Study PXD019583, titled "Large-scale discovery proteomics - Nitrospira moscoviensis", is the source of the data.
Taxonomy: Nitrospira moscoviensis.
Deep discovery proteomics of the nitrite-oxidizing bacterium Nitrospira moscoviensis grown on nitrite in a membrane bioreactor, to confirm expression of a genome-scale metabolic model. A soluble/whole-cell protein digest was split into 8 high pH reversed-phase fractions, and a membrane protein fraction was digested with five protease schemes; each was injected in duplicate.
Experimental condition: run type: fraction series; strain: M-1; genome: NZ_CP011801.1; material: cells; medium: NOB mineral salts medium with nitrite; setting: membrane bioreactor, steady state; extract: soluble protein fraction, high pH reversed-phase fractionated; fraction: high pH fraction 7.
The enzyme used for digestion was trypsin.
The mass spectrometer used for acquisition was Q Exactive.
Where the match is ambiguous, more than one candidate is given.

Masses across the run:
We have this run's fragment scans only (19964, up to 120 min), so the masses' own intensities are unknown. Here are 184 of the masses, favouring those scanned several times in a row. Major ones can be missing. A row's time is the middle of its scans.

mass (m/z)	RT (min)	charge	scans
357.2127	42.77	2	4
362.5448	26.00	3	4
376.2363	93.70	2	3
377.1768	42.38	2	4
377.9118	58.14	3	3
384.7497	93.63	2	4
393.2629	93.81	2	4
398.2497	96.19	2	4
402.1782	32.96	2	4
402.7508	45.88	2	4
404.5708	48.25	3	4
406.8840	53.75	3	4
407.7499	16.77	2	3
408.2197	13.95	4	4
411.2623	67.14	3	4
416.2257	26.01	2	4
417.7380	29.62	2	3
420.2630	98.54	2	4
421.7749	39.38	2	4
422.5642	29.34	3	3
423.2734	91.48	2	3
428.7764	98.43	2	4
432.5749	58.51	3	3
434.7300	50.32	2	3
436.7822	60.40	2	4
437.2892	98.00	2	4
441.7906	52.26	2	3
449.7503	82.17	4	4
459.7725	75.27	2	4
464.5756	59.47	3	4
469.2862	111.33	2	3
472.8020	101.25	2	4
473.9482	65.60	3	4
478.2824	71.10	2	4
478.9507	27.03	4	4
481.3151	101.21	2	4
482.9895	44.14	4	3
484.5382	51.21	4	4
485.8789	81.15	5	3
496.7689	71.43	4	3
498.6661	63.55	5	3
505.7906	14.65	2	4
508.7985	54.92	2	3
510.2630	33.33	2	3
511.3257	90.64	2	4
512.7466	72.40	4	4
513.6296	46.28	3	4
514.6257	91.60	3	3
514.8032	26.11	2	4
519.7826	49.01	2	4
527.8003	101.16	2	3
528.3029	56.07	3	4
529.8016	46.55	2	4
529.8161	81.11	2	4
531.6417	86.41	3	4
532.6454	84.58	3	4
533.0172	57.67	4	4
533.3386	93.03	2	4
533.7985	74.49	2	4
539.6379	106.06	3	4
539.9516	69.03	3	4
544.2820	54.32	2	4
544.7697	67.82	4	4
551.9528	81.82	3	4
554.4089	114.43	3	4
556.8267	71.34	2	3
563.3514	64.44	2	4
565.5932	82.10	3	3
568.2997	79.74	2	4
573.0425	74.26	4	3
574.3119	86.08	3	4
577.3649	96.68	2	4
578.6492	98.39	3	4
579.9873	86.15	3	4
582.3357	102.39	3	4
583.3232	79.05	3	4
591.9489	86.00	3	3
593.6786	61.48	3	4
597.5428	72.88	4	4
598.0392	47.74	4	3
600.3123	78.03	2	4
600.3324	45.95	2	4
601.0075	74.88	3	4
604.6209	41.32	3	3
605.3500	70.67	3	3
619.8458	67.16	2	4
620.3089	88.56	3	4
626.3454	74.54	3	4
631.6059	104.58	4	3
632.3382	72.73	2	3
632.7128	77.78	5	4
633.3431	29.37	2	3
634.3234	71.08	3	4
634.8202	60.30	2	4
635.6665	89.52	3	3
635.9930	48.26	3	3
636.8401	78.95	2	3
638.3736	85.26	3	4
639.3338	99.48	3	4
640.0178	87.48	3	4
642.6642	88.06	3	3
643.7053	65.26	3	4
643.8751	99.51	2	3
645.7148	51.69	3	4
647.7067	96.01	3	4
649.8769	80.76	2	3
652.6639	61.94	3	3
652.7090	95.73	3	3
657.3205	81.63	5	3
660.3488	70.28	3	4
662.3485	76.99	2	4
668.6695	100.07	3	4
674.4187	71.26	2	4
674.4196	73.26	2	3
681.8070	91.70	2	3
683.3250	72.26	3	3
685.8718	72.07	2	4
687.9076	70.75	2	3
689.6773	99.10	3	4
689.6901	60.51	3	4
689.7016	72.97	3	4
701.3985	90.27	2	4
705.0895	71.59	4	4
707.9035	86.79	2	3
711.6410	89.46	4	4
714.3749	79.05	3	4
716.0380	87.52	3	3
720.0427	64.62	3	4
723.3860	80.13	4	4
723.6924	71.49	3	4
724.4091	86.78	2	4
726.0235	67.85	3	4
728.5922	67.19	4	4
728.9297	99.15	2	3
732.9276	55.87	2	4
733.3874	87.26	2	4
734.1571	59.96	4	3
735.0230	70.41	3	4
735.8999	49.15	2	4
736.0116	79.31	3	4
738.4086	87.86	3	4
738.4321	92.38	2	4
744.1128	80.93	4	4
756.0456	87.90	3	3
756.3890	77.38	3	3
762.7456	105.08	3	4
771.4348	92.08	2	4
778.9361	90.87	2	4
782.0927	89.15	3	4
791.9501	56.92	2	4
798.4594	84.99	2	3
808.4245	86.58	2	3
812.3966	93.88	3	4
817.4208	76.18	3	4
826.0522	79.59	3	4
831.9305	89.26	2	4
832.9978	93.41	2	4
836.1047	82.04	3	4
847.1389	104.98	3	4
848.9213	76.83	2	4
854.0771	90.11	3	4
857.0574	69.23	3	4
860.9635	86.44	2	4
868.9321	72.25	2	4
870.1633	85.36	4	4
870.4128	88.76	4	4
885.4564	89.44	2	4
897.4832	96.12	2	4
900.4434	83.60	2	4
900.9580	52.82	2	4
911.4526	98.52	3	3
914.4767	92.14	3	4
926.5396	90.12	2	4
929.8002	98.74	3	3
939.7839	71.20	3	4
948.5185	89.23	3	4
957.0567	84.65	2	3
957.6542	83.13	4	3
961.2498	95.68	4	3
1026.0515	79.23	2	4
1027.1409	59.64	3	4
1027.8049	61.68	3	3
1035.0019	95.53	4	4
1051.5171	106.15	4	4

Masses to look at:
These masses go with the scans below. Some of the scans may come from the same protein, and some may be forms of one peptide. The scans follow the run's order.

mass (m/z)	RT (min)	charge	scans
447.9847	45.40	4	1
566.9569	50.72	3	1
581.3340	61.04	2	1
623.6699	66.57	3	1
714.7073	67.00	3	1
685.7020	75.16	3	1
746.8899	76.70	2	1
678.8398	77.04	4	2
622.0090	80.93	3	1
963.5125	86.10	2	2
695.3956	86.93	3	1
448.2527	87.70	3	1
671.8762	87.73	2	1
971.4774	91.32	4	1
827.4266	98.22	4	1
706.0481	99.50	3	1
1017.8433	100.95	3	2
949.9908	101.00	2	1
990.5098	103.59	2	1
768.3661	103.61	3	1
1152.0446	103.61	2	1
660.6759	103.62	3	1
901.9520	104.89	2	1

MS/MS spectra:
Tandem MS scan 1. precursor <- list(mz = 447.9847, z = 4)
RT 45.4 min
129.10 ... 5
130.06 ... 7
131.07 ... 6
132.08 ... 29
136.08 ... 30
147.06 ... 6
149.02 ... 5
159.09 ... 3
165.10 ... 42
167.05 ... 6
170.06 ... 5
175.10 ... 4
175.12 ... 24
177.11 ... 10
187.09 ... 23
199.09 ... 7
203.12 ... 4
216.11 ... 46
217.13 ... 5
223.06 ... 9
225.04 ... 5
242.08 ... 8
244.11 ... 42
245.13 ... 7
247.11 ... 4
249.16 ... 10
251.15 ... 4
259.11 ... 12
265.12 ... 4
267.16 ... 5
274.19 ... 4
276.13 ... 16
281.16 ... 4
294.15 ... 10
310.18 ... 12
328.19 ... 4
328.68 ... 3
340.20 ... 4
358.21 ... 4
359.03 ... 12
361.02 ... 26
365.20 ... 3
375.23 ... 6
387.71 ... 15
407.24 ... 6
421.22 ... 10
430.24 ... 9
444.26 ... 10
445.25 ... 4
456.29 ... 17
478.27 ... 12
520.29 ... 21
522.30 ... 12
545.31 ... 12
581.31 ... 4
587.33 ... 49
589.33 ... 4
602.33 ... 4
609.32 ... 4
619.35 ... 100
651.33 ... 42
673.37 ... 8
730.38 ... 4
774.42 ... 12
Peak identities: y1 (175.12); y4 (545.31); y5 (673.37); y6 (774.42); y6++ (387.71); y7++ (444.26); b3 (294.15); b4 (407.24); b5 (478.27); b6 (609.32); y5-NH3++ (328.68); a2 (129.10); immonium Y (136.08)
ID: GVHLAMEYLTQQNKR at M+1
Est. probability: 99%
From: Glutamate synthase [NADPH] small chain (gltD, A0A0K2GGQ9)

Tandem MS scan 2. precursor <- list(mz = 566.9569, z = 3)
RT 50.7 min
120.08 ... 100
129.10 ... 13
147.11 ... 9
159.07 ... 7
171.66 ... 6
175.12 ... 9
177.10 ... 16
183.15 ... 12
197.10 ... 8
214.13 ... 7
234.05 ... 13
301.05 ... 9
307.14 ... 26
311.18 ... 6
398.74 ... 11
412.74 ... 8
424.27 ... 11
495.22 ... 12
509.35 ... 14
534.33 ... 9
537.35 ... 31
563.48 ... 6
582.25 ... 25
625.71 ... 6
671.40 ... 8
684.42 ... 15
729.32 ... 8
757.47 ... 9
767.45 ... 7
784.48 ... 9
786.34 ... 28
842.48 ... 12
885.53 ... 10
Peak identities: y1 (147.11); y2 (307.14); y4 (495.22); y5 (582.25); y6 (729.32); y7 (786.34); b2 (214.13); b3 (311.18); b4 (424.27); b5 (537.35); b6 (684.42); b8 (842.48); y1-H2O (129.10); b2-NH3 (197.10); b7-H2O (767.45); b8-H2O++ (412.74); a5 (509.35); internal TG (159.07); immonium F (120.08)
ID: GRPILFTGAGFSSTC(+57.02)K
Est. probability: 99%
From: Novel STAND NTPase 5 domain-containing protein (NITMOv2_0746, A0A0K2G995)

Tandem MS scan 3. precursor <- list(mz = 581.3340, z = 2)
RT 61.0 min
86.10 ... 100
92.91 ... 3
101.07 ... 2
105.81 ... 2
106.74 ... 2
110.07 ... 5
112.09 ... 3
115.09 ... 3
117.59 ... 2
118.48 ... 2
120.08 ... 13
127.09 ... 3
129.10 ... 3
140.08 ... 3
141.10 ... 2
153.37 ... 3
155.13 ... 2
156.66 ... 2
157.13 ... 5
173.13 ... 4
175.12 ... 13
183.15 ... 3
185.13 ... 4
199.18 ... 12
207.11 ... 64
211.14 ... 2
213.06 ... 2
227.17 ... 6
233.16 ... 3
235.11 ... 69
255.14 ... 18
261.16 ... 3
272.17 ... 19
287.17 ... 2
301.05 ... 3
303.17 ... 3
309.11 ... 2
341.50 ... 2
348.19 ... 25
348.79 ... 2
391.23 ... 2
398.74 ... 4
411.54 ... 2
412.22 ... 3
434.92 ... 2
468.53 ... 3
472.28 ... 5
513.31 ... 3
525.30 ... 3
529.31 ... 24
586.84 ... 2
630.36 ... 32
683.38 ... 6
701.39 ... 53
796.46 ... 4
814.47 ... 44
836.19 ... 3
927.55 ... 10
Peak identities: y1 (175.12); y2 (272.17); y4 (472.28); y5 (529.31); y6 (630.36); y7 (701.39); y8 (814.47); y9 (927.55); b2 (235.11); b3 (348.19); y2-NH3 (255.14); y7-H2O (683.38); y8-H2O (796.46); y8-H2O++ (398.74); a2 (207.11); internal LA-CO (157.13); internal IP-CO (183.15); internal LA (185.13); internal IL-CO (199.18); internal IP (211.14); internal IL (227.17); internal FI-CO (233.16); internal FI (261.16); immonium L/I (86.10); immonium R-NH3 (112.09); immonium F (120.08)
ID: SFILATGSIPR
Est. probability: 99%
From: Dihydrolipoyl dehydrogenase (lpd, A0A0K2GJQ9)

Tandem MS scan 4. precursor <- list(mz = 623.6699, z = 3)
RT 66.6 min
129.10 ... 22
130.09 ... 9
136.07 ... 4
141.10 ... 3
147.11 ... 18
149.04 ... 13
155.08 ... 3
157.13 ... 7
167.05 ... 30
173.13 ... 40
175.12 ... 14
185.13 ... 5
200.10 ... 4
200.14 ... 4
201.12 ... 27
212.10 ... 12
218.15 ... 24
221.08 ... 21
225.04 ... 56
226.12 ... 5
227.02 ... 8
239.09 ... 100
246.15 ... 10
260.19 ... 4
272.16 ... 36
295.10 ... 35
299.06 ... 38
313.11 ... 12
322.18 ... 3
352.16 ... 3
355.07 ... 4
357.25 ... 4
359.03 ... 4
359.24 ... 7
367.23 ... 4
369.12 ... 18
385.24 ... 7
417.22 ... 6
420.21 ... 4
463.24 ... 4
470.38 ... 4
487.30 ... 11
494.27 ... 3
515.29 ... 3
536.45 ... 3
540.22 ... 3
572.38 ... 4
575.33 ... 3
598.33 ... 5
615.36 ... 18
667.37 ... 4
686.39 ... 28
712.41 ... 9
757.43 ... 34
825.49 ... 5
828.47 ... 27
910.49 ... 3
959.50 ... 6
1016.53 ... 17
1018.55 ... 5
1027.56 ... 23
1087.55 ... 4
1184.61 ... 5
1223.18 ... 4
Peak identities: y1 (175.12); y2 (246.15); y3 (359.24); y4 (487.30); y5 (615.36); y6 (686.39); y7 (757.43); y8 (828.47); y9 (959.50); y10 (1016.53); y11 (1087.55); y12 (1184.61); b2 (201.12); b3 (272.16); b4 (385.24); b11 (910.49); y5-NH3 (598.33); b4-H2O (367.23); b8-H2O (667.37); a2 (173.13); a4 (357.25); internal GPA (226.12)
ID: TVAIVGSGPAGMAAAQQLAR
Est. probability: 99%
From: Glutamate synthase [NADPH] small chain (gltD, A0A0K2GGQ9)

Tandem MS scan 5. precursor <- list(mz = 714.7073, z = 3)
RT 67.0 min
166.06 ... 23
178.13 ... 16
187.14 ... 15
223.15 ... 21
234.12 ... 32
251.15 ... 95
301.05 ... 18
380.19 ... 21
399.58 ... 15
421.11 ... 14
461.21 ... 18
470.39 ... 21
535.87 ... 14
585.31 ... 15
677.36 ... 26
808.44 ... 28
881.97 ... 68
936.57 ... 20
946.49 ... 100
Peak identities: y14++ (808.44); y15++ (881.97); y16++ (946.49); b2 (251.15); b3 (380.19); a2 (223.15)
ID: LHEFMETYRPVTVPGLPR
Est. probability: 60%
From: Anthranilate synthase component 1 (trpE, A0A0K2GCN8), if the peptide is right

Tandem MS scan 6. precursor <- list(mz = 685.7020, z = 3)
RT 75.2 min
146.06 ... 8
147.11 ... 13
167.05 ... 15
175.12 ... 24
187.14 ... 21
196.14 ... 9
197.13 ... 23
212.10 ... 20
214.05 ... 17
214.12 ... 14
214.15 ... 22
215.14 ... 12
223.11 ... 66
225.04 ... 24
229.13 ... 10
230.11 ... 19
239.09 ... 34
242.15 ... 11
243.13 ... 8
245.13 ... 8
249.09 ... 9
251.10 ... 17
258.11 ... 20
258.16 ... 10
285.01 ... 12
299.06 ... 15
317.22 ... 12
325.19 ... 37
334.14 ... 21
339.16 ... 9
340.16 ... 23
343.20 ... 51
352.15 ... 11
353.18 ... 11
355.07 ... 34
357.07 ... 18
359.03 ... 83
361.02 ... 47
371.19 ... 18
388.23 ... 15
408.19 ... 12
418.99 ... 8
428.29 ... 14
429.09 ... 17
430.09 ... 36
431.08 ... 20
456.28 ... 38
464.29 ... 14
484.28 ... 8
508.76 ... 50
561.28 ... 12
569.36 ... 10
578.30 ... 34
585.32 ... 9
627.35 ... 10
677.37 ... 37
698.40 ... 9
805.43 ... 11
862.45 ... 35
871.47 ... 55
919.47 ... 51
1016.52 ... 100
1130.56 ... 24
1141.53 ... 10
Peak identities: nothing assigned
ID: unassigned

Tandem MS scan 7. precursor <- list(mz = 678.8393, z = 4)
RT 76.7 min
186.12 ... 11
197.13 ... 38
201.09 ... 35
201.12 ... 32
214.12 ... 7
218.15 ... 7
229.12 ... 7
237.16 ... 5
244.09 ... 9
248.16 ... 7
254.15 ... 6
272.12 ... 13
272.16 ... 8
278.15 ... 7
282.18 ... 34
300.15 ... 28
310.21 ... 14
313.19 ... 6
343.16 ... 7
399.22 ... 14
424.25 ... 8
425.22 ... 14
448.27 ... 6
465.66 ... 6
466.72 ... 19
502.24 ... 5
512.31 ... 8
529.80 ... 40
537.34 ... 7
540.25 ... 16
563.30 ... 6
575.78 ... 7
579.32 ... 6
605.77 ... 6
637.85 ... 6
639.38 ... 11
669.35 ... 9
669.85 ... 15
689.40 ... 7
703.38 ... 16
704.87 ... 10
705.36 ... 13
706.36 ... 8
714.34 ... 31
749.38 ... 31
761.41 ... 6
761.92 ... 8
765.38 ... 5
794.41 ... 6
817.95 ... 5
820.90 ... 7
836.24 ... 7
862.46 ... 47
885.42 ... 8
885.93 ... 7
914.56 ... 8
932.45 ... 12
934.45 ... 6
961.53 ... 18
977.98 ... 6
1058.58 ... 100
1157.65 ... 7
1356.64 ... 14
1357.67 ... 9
Peak identities: y2 (278.15); y3 (425.22); y4 (540.25); y11 (1356.64); y12++ (714.34); y14++ (820.90); y15++ (885.42); b2 (201.09); b3 (272.12)
ID: AEASSISLALENVAPPRPMTHDFMK
Est. probability: 90%
From: BFN domain-containing protein (NITMOv2_1764, A0A0K2GBD7)

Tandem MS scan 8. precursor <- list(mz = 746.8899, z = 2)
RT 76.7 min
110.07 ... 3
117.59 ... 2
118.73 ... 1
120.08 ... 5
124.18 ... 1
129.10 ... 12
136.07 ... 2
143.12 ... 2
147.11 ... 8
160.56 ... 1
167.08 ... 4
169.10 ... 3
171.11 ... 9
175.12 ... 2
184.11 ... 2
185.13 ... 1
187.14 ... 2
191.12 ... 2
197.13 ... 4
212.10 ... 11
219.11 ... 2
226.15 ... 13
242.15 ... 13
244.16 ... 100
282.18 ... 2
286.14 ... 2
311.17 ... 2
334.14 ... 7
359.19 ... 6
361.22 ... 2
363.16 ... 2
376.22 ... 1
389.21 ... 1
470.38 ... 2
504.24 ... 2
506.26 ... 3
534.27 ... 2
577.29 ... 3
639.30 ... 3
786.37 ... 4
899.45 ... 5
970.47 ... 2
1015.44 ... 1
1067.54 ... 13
Peak identities: y1 (175.12); y5 (639.30); y6 (786.37); y7 (899.45); y9 (1067.54); y9++ (534.27); b2-H2O (197.13); b5-NH3 (506.26); b6-NH3 (577.29); a2 (187.14); immonium F (120.08)
ID: LTPNPALFTEFSR
Est. probability: 90%
From: Putative Radical SAM protein (NITMOv2_0038, A0A0K2G7C2)

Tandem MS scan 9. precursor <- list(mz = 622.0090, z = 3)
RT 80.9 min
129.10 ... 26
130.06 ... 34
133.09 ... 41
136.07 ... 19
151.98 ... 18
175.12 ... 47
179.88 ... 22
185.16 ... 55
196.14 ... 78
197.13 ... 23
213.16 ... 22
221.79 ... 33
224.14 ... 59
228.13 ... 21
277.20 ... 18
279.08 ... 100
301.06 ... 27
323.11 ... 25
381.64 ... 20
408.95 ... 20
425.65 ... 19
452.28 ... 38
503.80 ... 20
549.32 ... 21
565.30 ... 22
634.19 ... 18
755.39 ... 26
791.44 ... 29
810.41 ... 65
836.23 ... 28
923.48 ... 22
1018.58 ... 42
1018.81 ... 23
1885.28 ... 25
Peak identities: y1 (175.12); y4 (565.30); y7 (810.41); y8 (923.48); b2 (213.16); a2 (185.16); immonium Y (136.07)
ID: VILDTLTGGALGSTYQVR
Est. probability: 90%
From: Putative Heavy metal efflux system, outer membrane lipoprotein (NITMOv2_2614, A0A0K2GEK0)

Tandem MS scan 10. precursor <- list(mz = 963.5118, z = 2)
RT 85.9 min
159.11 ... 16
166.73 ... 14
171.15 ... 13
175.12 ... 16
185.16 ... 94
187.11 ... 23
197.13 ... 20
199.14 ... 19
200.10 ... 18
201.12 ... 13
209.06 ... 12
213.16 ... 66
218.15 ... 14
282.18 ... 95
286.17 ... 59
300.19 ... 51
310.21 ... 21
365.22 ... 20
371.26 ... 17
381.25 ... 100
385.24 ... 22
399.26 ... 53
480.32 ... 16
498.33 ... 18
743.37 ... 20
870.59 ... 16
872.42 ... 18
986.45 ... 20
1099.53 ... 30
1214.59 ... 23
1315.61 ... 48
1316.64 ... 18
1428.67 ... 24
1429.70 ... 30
Peak identities: y2 (218.15); y3 (365.22); y6 (743.37); y7 (872.42); y8 (986.45); y9 (1099.53); y10 (1214.59); y11 (1315.61); b2 (213.16); b3 (300.19); b4 (399.26); b5 (498.33); y2-NH3 (201.12); b3-H2O (282.18); b4-H2O (381.25); b5-H2O (480.32); a2 (185.16); a4 (371.26); internal SV-CO (159.11); internal VV-CO (171.15); internal SV (187.11); internal VV (199.14); internal SVV (286.17)
ID: VISVVITDLNENTYFAK
Est. probability: 99%
From: BFN domain-containing protein (NITMOv2_1764, A0A0K2GBD7)

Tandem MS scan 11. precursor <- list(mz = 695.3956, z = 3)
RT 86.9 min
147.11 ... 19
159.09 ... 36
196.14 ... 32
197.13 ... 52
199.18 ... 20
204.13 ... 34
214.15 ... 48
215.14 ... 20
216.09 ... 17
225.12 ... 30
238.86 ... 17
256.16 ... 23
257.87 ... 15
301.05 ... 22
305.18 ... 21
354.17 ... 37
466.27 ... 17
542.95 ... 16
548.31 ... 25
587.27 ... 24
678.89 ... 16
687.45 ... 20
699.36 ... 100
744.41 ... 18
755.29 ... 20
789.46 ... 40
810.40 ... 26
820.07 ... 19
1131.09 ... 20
Peak identities: y1 (147.11); y2 (204.13); y3 (305.18); y7 (699.36); y14++ (744.41); y8-NH3 (810.40); b2-NH3 (225.12); b3-NH3 (354.17); b4-H2O (466.27); a2 (214.15)
ID: QIELIPSLLHLQPPEATGK
Est. probability: 90%
From: Putative Radical SAM protein (NITMOv2_0038, A0A0K2G7C2)

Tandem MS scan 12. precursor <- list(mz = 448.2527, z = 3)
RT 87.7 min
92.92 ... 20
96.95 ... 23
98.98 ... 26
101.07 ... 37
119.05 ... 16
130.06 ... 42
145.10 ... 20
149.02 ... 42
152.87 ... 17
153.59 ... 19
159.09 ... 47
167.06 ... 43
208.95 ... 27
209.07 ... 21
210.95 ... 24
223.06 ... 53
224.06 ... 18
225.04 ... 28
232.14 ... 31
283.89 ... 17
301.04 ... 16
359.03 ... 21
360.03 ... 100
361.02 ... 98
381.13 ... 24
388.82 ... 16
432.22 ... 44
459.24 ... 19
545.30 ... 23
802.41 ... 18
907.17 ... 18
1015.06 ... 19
Peak identities: y2 (232.14); y4 (432.22); y5 (545.30); y7 (802.41); a2 (101.07); immonium W (159.09)
ID: GASLIVWAIAEGR
Est. probability: 90%
From: Glutamate synthase [NADPH] small chain (gltD, A0A0K2GGQ9)

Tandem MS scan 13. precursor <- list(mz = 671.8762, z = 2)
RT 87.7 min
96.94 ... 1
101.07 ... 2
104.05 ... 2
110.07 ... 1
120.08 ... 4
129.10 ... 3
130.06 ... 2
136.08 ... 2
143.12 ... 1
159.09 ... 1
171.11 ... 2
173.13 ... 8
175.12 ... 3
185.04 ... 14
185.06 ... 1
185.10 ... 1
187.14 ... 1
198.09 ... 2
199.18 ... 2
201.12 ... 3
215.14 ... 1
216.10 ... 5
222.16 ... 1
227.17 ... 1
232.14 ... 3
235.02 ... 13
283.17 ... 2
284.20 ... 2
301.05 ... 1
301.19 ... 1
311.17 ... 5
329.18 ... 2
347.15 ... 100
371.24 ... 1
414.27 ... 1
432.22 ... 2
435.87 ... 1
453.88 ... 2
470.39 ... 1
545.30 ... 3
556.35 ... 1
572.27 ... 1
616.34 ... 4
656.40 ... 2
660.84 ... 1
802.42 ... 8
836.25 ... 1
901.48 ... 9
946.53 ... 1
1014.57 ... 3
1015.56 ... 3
Same neutral mass as scan 12, in a different charge state and at about the same time. Recurring here: that scan's y2, y4, y5 and y7.
Peak identities: y1 (175.12); y2 (232.14); y4 (432.22); y5 (545.30); y6 (616.34); y7 (802.42); y8 (901.48); y9 (1014.57); b3 (216.10); b4 (329.18); b3-H2O (198.09); b4-H2O (311.17); a2 (101.07); a4 (301.19); immonium W (159.09)
ID: GASLIVWAIAEGR
Est. probability: 99%
From: Glutamate synthase [NADPH] small chain (gltD, A0A0K2GGQ9)

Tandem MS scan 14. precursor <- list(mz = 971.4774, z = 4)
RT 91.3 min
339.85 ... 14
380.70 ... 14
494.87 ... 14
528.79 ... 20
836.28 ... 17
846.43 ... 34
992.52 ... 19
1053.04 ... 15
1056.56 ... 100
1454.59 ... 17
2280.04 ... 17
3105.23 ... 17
Peak identities: y6 (846.43); y8 (1056.56); y8++ (528.79)
ID: QGC(+57.02)LEAHQFELLPEPPPQRAGSTPWPLWPM(+15.99)QLR
Est. probability: 60%
From: Glutamate synthase [NADPH] small chain (gltD, A0A0K2GGQ9), if the peptide is right

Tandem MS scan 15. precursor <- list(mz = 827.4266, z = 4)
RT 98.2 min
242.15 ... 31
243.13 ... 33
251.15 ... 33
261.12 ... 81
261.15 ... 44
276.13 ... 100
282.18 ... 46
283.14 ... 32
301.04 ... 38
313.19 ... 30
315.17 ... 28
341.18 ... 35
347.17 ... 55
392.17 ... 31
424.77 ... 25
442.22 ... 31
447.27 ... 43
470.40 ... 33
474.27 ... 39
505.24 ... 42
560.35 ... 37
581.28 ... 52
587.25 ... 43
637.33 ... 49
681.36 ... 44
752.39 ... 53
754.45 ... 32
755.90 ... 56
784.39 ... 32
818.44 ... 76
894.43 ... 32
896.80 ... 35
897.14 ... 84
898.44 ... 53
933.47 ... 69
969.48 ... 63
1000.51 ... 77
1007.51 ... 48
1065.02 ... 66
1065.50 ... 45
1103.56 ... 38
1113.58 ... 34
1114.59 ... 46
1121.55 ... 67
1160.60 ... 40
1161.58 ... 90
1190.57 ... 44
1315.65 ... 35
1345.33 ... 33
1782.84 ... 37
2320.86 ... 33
Peak identities: y6 (681.36); y6++ (341.18); y7 (752.39); y9 (1000.51); y10 (1113.58); y14++ (755.90); y19++ (1007.51); y20++ (1065.02); y21++ (1121.55); y25+++ (896.80); b5 (505.24); b17++ (898.44); internal ALP (282.18); internal QAL (313.19); internal AFQ (347.17); internal PVIH (447.27); y25+++ M+1 (897.14); y10 M+1 (1114.59)
ID: SAFQALPVIHLN(+0.98)GLMSDGPDKITFAATQYAK at M+1
Est. probability: 90%
From: Novel STAND NTPase 5 domain-containing protein (NITMOv2_0746, A0A0K2G995)

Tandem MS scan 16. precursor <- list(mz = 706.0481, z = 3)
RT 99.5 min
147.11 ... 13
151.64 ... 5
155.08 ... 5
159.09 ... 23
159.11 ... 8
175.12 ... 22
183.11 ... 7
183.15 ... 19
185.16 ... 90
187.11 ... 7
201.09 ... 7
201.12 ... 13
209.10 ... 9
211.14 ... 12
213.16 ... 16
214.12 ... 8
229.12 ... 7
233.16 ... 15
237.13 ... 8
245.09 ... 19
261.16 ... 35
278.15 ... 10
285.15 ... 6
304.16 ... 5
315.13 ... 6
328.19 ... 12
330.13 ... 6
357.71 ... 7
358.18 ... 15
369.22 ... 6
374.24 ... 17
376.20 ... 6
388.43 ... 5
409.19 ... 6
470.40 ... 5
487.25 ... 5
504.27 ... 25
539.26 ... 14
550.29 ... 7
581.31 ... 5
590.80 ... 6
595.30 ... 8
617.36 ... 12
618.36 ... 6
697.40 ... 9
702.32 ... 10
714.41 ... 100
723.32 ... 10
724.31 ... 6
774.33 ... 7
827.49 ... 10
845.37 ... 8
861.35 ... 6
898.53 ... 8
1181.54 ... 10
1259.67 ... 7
Peak identities: y1 (175.12); y2 (304.16); y4 (504.27); y5 (617.36); y6 (714.41); y6++ (357.71); y7 (827.49); y8 (898.53); b2 (261.16); b3 (374.24); y4-NH3 (487.25); a2 (233.16); internal AEE (330.13); internal PM(+15.99)L (358.18)
ID: IFLAPM(+15.99)LSAEEALPLSLER
Est. probability: 99%
From: CHASE3 domain-containing protein (NITMOv2_4532, A0A0K2GJ01)

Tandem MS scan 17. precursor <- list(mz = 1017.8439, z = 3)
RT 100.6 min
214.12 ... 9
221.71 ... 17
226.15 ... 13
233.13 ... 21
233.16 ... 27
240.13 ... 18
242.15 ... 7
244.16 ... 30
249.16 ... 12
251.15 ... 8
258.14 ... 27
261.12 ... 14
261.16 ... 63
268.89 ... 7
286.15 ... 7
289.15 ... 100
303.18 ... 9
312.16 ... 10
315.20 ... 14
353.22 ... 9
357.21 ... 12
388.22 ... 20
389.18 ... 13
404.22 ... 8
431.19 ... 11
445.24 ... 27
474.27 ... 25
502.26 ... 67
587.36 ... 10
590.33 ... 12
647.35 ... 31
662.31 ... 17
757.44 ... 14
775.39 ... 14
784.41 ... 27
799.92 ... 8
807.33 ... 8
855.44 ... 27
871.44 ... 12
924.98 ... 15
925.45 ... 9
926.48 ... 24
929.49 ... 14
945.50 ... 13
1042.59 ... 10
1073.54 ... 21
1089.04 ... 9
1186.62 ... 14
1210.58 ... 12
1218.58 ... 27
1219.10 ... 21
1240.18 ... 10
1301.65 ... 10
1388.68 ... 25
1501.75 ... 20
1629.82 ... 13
Peak identities: y2 (244.16); y3 (315.20); y7 (757.44); y9 (929.49); y10 (1042.59); y11++ (590.33); b3 (258.14); b15 (1629.82); y2-H2O (226.15); y8-NH3 (855.44); y14-NH3++ (784.41); y25-NH3++ (1388.68); b3-H2O (240.13); b4-H2O (353.22); internal GSLV (357.21)
ID: IGSLVTC(+57.02)LLAEHGDYEIHLGDITLDAPK at M+1
Est. probability: 90%
From: Saccharopine dehydrogenase (NITMOv2_4412, A0A0K2GJI1)

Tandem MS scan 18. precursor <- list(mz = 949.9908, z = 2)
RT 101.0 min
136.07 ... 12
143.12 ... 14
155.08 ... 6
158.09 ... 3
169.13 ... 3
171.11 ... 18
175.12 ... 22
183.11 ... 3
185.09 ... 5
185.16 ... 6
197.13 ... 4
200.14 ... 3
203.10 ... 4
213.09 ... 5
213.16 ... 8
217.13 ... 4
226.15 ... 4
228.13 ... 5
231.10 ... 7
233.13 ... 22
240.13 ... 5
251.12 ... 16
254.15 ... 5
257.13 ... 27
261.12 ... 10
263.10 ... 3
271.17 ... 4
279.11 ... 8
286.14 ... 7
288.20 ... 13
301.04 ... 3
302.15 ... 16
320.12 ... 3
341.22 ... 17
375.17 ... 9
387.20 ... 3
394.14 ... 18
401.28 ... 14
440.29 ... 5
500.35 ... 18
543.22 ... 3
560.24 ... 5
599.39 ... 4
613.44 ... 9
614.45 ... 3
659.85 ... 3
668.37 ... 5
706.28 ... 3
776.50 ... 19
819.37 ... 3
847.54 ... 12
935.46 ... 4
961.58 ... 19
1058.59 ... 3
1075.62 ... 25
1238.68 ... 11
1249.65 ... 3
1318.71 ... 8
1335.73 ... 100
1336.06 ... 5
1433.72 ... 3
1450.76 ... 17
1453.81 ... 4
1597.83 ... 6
Peak identities: y1 (175.12); y2 (288.20); y3 (401.28); y4 (500.35); y5 (613.44); y6 (776.50); y7 (847.54); y8 (961.58); y9 (1075.62); y10 (1238.68); y11 (1335.73); y11++ (668.37); y12 (1450.76); y13 (1597.83); b2 (171.11); b3 (302.15); y1-NH3 (158.09); y2-NH3 (271.17); y9-NH3 (1058.59); y11-NH3 (1318.71); y11-NH3++ (659.85); y12-NH3 (1433.72); a2 (143.12); internal DP-CO (185.09); internal IV-CO (185.16); internal DP (213.09); internal IV (213.16); internal PY-CO (233.13); internal MF-CO (251.12); internal PY (261.12); internal FD (263.10); internal MF (279.11); internal PYN (375.17); internal MFD (394.14); immonium Y (136.07)
ID: GLMFDPYNNAYIVILR
Est. probability: 99%
From: BFN domain-containing protein (NITMOv2_1764, A0A0K2GBD7)

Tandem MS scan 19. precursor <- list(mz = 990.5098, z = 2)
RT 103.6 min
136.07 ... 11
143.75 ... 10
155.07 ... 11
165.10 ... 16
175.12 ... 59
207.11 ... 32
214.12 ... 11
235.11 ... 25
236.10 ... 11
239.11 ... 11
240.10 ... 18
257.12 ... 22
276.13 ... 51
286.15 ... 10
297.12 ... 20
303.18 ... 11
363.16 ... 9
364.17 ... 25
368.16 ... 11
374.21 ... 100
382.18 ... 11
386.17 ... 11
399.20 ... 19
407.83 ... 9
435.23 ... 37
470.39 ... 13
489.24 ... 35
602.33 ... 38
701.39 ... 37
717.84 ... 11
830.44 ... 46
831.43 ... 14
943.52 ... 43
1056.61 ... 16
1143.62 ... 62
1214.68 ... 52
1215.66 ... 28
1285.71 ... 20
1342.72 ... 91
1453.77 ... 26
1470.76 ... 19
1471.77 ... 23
Peak identities: y1 (175.12); y2 (303.18); y3 (374.21); y4 (489.24); y5 (602.33); y6 (701.39); y7 (830.44); y8 (943.52); y9 (1056.61); y10 (1143.62); y11 (1214.68); y12 (1285.71); y13 (1342.72); b2 (235.11); b3 (382.18); y2-NH3 (286.15); y14-NH3 (1453.77); b3-H2O (364.17); a2 (207.11); internal QQ (257.12); internal FQ (276.13)
ID: FSFQQGAASLLEVLDAQR
Est. probability: 99%
From: Putative Heavy metal efflux system, outer membrane lipoprotein (NITMOv2_2614, A0A0K2GEK0)

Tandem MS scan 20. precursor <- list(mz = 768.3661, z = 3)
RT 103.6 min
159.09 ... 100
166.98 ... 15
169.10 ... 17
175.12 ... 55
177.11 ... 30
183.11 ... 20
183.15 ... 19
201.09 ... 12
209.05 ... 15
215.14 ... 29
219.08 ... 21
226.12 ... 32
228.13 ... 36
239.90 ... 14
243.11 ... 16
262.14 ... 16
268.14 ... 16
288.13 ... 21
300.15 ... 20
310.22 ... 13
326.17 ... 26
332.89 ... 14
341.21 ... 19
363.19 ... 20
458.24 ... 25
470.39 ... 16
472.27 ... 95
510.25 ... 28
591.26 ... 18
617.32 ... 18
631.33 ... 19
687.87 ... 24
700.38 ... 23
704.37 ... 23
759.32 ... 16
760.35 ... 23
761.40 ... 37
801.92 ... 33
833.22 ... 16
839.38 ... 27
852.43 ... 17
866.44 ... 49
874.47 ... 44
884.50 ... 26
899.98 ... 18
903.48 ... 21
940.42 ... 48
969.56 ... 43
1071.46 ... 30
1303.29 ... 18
Peak identities: y3 (363.19); y4 (510.25); y7 (839.38); y8 (940.42); y9 (1071.46); b6 (704.37); y10-H2O++ (591.26); b2-H2O (183.11); immonium W (159.09)
ID: LSEFNITWLQMTAEEFSEK
Est. probability: 90%
From: Novel STAND NTPase 5 domain-containing protein (NITMOv2_0746, A0A0K2G995)

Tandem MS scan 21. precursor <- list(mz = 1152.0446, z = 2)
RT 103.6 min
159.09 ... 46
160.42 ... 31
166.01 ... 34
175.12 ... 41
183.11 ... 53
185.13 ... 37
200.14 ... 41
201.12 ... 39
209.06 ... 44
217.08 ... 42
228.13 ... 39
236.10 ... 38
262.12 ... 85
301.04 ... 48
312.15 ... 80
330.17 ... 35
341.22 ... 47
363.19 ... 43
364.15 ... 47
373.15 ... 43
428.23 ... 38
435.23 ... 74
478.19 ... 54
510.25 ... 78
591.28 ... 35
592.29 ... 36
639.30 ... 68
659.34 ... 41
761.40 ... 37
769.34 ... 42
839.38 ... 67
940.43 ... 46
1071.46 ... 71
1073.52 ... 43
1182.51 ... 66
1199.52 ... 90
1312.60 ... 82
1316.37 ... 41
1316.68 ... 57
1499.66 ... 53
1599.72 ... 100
The same neutral mass as scan 20, in a different charge state and at about the same time. The peaks in common include that scan's y3, y4, y7, y8 and y9.
Peak identities: y3 (363.19); y4 (510.25); y5 (639.30); y7 (839.38); y8 (940.43); y9 (1071.46); y10 (1199.52); y11 (1312.60); y13 (1599.72); b2 (201.12); b3 (330.17); b5 (591.28); y10-NH3 (1182.51); b2-H2O (183.11); b3-H2O (312.15); internal NI-CO (200.14); internal SE (217.08); internal NI (228.13); internal FN (262.12); internal SEF (364.15); internal WLQ (428.23); internal SEFN (478.19); immonium W (159.09)
ID: LSEFNITWLQMTAEEFSEK
Est. probability: 99%
From: Novel STAND NTPase 5 domain-containing protein (NITMOv2_0746, A0A0K2G995)

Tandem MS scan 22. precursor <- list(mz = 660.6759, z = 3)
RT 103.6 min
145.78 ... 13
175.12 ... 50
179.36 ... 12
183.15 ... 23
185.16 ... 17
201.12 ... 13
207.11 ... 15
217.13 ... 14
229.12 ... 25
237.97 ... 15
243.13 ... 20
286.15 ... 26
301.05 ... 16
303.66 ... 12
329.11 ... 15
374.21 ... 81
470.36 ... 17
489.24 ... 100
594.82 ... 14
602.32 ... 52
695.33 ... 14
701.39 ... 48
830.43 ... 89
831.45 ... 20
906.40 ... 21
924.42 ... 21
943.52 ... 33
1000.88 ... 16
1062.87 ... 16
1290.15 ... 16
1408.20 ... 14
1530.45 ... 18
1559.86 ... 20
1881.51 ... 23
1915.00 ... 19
Same neutral mass as scan 19, at another charge and at about the same time. Recurring here: that scan's y1, y3, y4, y5, y6, y7 and y8.
Peak identities: y1 (175.12); y3 (374.21); y4 (489.24); y5 (602.32); y6 (701.39); y7 (830.43); y8 (943.52); b9 (924.42); y2-NH3 (286.15); b9-H2O (906.40); a2 (207.11); internal SL (201.12); internal EV (229.12); internal LE (243.13)
ID: FSFQQGAASLLEVLDAQR
Est. probability: 99%
From: Putative Heavy metal efflux system, outer membrane lipoprotein (NITMOv2_2614, A0A0K2GEK0)

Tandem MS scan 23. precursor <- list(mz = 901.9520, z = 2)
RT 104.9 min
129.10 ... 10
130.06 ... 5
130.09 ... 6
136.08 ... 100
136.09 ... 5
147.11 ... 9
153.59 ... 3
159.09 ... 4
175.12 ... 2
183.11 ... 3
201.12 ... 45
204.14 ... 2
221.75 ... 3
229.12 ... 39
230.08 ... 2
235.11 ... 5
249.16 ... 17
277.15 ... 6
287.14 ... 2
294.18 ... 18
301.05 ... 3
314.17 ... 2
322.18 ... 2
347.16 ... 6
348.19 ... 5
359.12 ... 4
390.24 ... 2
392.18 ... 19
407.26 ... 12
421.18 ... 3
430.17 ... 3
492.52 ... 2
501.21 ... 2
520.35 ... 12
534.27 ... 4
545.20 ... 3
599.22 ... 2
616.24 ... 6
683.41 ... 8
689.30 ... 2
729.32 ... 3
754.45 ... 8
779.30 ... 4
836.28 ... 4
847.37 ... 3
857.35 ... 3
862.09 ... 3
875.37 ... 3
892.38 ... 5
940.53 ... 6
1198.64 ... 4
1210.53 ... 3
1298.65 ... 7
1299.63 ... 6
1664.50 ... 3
Peak identities: y1 (147.11); y2 (294.18); y3 (407.26); y4 (520.35); y5 (683.41); y6 (754.45); y7 (940.53); y10 (1298.65); b2 (229.12); b3 (392.18); y1-H2O (129.10); y1-NH3 (130.09); y2-NH3 (277.15); y3-NH3 (390.24); a2 (201.12); internal DN (230.08); internal AY (235.11); internal AYL (348.19); internal DNE (359.12); internal WAY (421.18); internal NEW (430.17); internal NEWA (501.21); internal WAYL (534.27); internal DNEW (545.20); immonium Y (136.08); immonium W (159.09)
ID: DLYIDNEWAYLLFK
Est. probability: 99%
From: Novel STAND NTPase 5 domain-containing protein (NITMOv2_0746, A0A0K2G995)

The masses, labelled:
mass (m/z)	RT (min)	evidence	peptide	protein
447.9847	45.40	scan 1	GVHLAMEYLTQQNKR at M+1	gltD
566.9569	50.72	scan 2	GRPILFTGAGFSSTC(+57.02)K	Novel STAND NTPase 5 domain-containing protein (A0A0K2G995)
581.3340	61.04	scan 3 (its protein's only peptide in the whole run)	SFILATGSIPR	lpd (rests on one peptide)
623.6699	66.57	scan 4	TVAIVGSGPAGMAAAQQLAR	gltD
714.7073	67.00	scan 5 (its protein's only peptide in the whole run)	LHEFMETYRPVTVPGLPR (uncertain)	trpE, if the peptide is right (rests on one peptide)
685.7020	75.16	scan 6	not assigned	-
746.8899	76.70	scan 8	LTPNPALFTEFSR	Putative Radical SAM protein (A0A0K2G7C2)
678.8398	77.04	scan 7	AEASSISLALENVAPPRPMTHDFMK	BFN domain-containing protein (A0A0K2GBD7)
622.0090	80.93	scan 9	VILDTLTGGALGSTYQVR	Putative Heavy metal efflux system, outer membrane lipoprotein (A0A0K2GEK0)
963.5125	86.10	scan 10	VISVVITDLNENTYFAK	BFN domain-containing protein (A0A0K2GBD7)
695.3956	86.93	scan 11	QIELIPSLLHLQPPEATGK	Putative Radical SAM protein (A0A0K2G7C2)
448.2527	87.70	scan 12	GASLIVWAIAEGR	gltD
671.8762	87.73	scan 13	GASLIVWAIAEGR	gltD
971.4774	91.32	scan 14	QGC(+57.02)LEAHQFELLPEPPPQRAGSTPWPLWPM(+15.99)QLR (uncertain)	gltD, if the peptide is right
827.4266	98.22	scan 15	SAFQALPVIHLN(+0.98)GLMSDGPDKITFAATQYAK at M+1	Novel STAND NTPase 5 domain-containing protein (A0A0K2G995)
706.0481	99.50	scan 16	IFLAPM(+15.99)LSAEEALPLSLER	CHASE3 domain-containing protein (A0A0K2GJ01)
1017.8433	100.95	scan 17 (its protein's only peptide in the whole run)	IGSLVTC(+57.02)LLAEHGDYEIHLGDITLDAPK at M+1	Saccharopine dehydrogenase (A0A0K2GJI1) (rests on one peptide)
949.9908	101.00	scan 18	GLMFDPYNNAYIVILR	BFN domain-containing protein (A0A0K2GBD7)
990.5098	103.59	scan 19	FSFQQGAASLLEVLDAQR	Putative Heavy metal efflux system, outer membrane lipoprotein (A0A0K2GEK0)
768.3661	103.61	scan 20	LSEFNITWLQMTAEEFSEK	Novel STAND NTPase 5 domain-containing protein (A0A0K2G995)
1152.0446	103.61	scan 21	LSEFNITWLQMTAEEFSEK	Novel STAND NTPase 5 domain-containing protein (A0A0K2G995)
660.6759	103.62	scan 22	FSFQQGAASLLEVLDAQR	Putative Heavy metal efflux system, outer membrane lipoprotein (A0A0K2GEK0)
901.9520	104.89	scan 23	DLYIDNEWAYLLFK	Novel STAND NTPase 5 domain-containing protein (A0A0K2G995)

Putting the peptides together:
- Scans 1, 4, 12 and 13: 3 peptides of Glutamate synthase [NADPH] small chain (gltD, A0A0K2GGQ9). These scans cover residues 147-166, 255-269 and 445-457 of its 478 residues. Scan 14 may belong here too.
- Scans 2, 15, 20, 21 and 23: 4 peptides of Novel STAND NTPase 5 domain-containing protein (NITMOv2_0746, A0A0K2G995). These scans cover residues 32-47, 163-193, 263-281 and 721-734 of its 836 residues.
- Scans 7, 10 and 18: 3 peptides of BFN domain-containing protein (NITMOv2_1764, A0A0K2GBD7). These scans cover residues 9-24, 39-63 and 73-89 of its 151 residues.
- Scans 8 and 11: 2 peptides of Putative Radical SAM protein (NITMOv2_0038, A0A0K2G7C2). These scans cover residues 225-237 and 425-443 of its 618 residues.
- Scans 9, 19 and 22: 2 peptides of Putative Heavy metal efflux system, outer membrane lipoprotein (NITMOv2_2614, A0A0K2GEK0). These scans cover residues 217-234 and 377-394 of its 425 residues.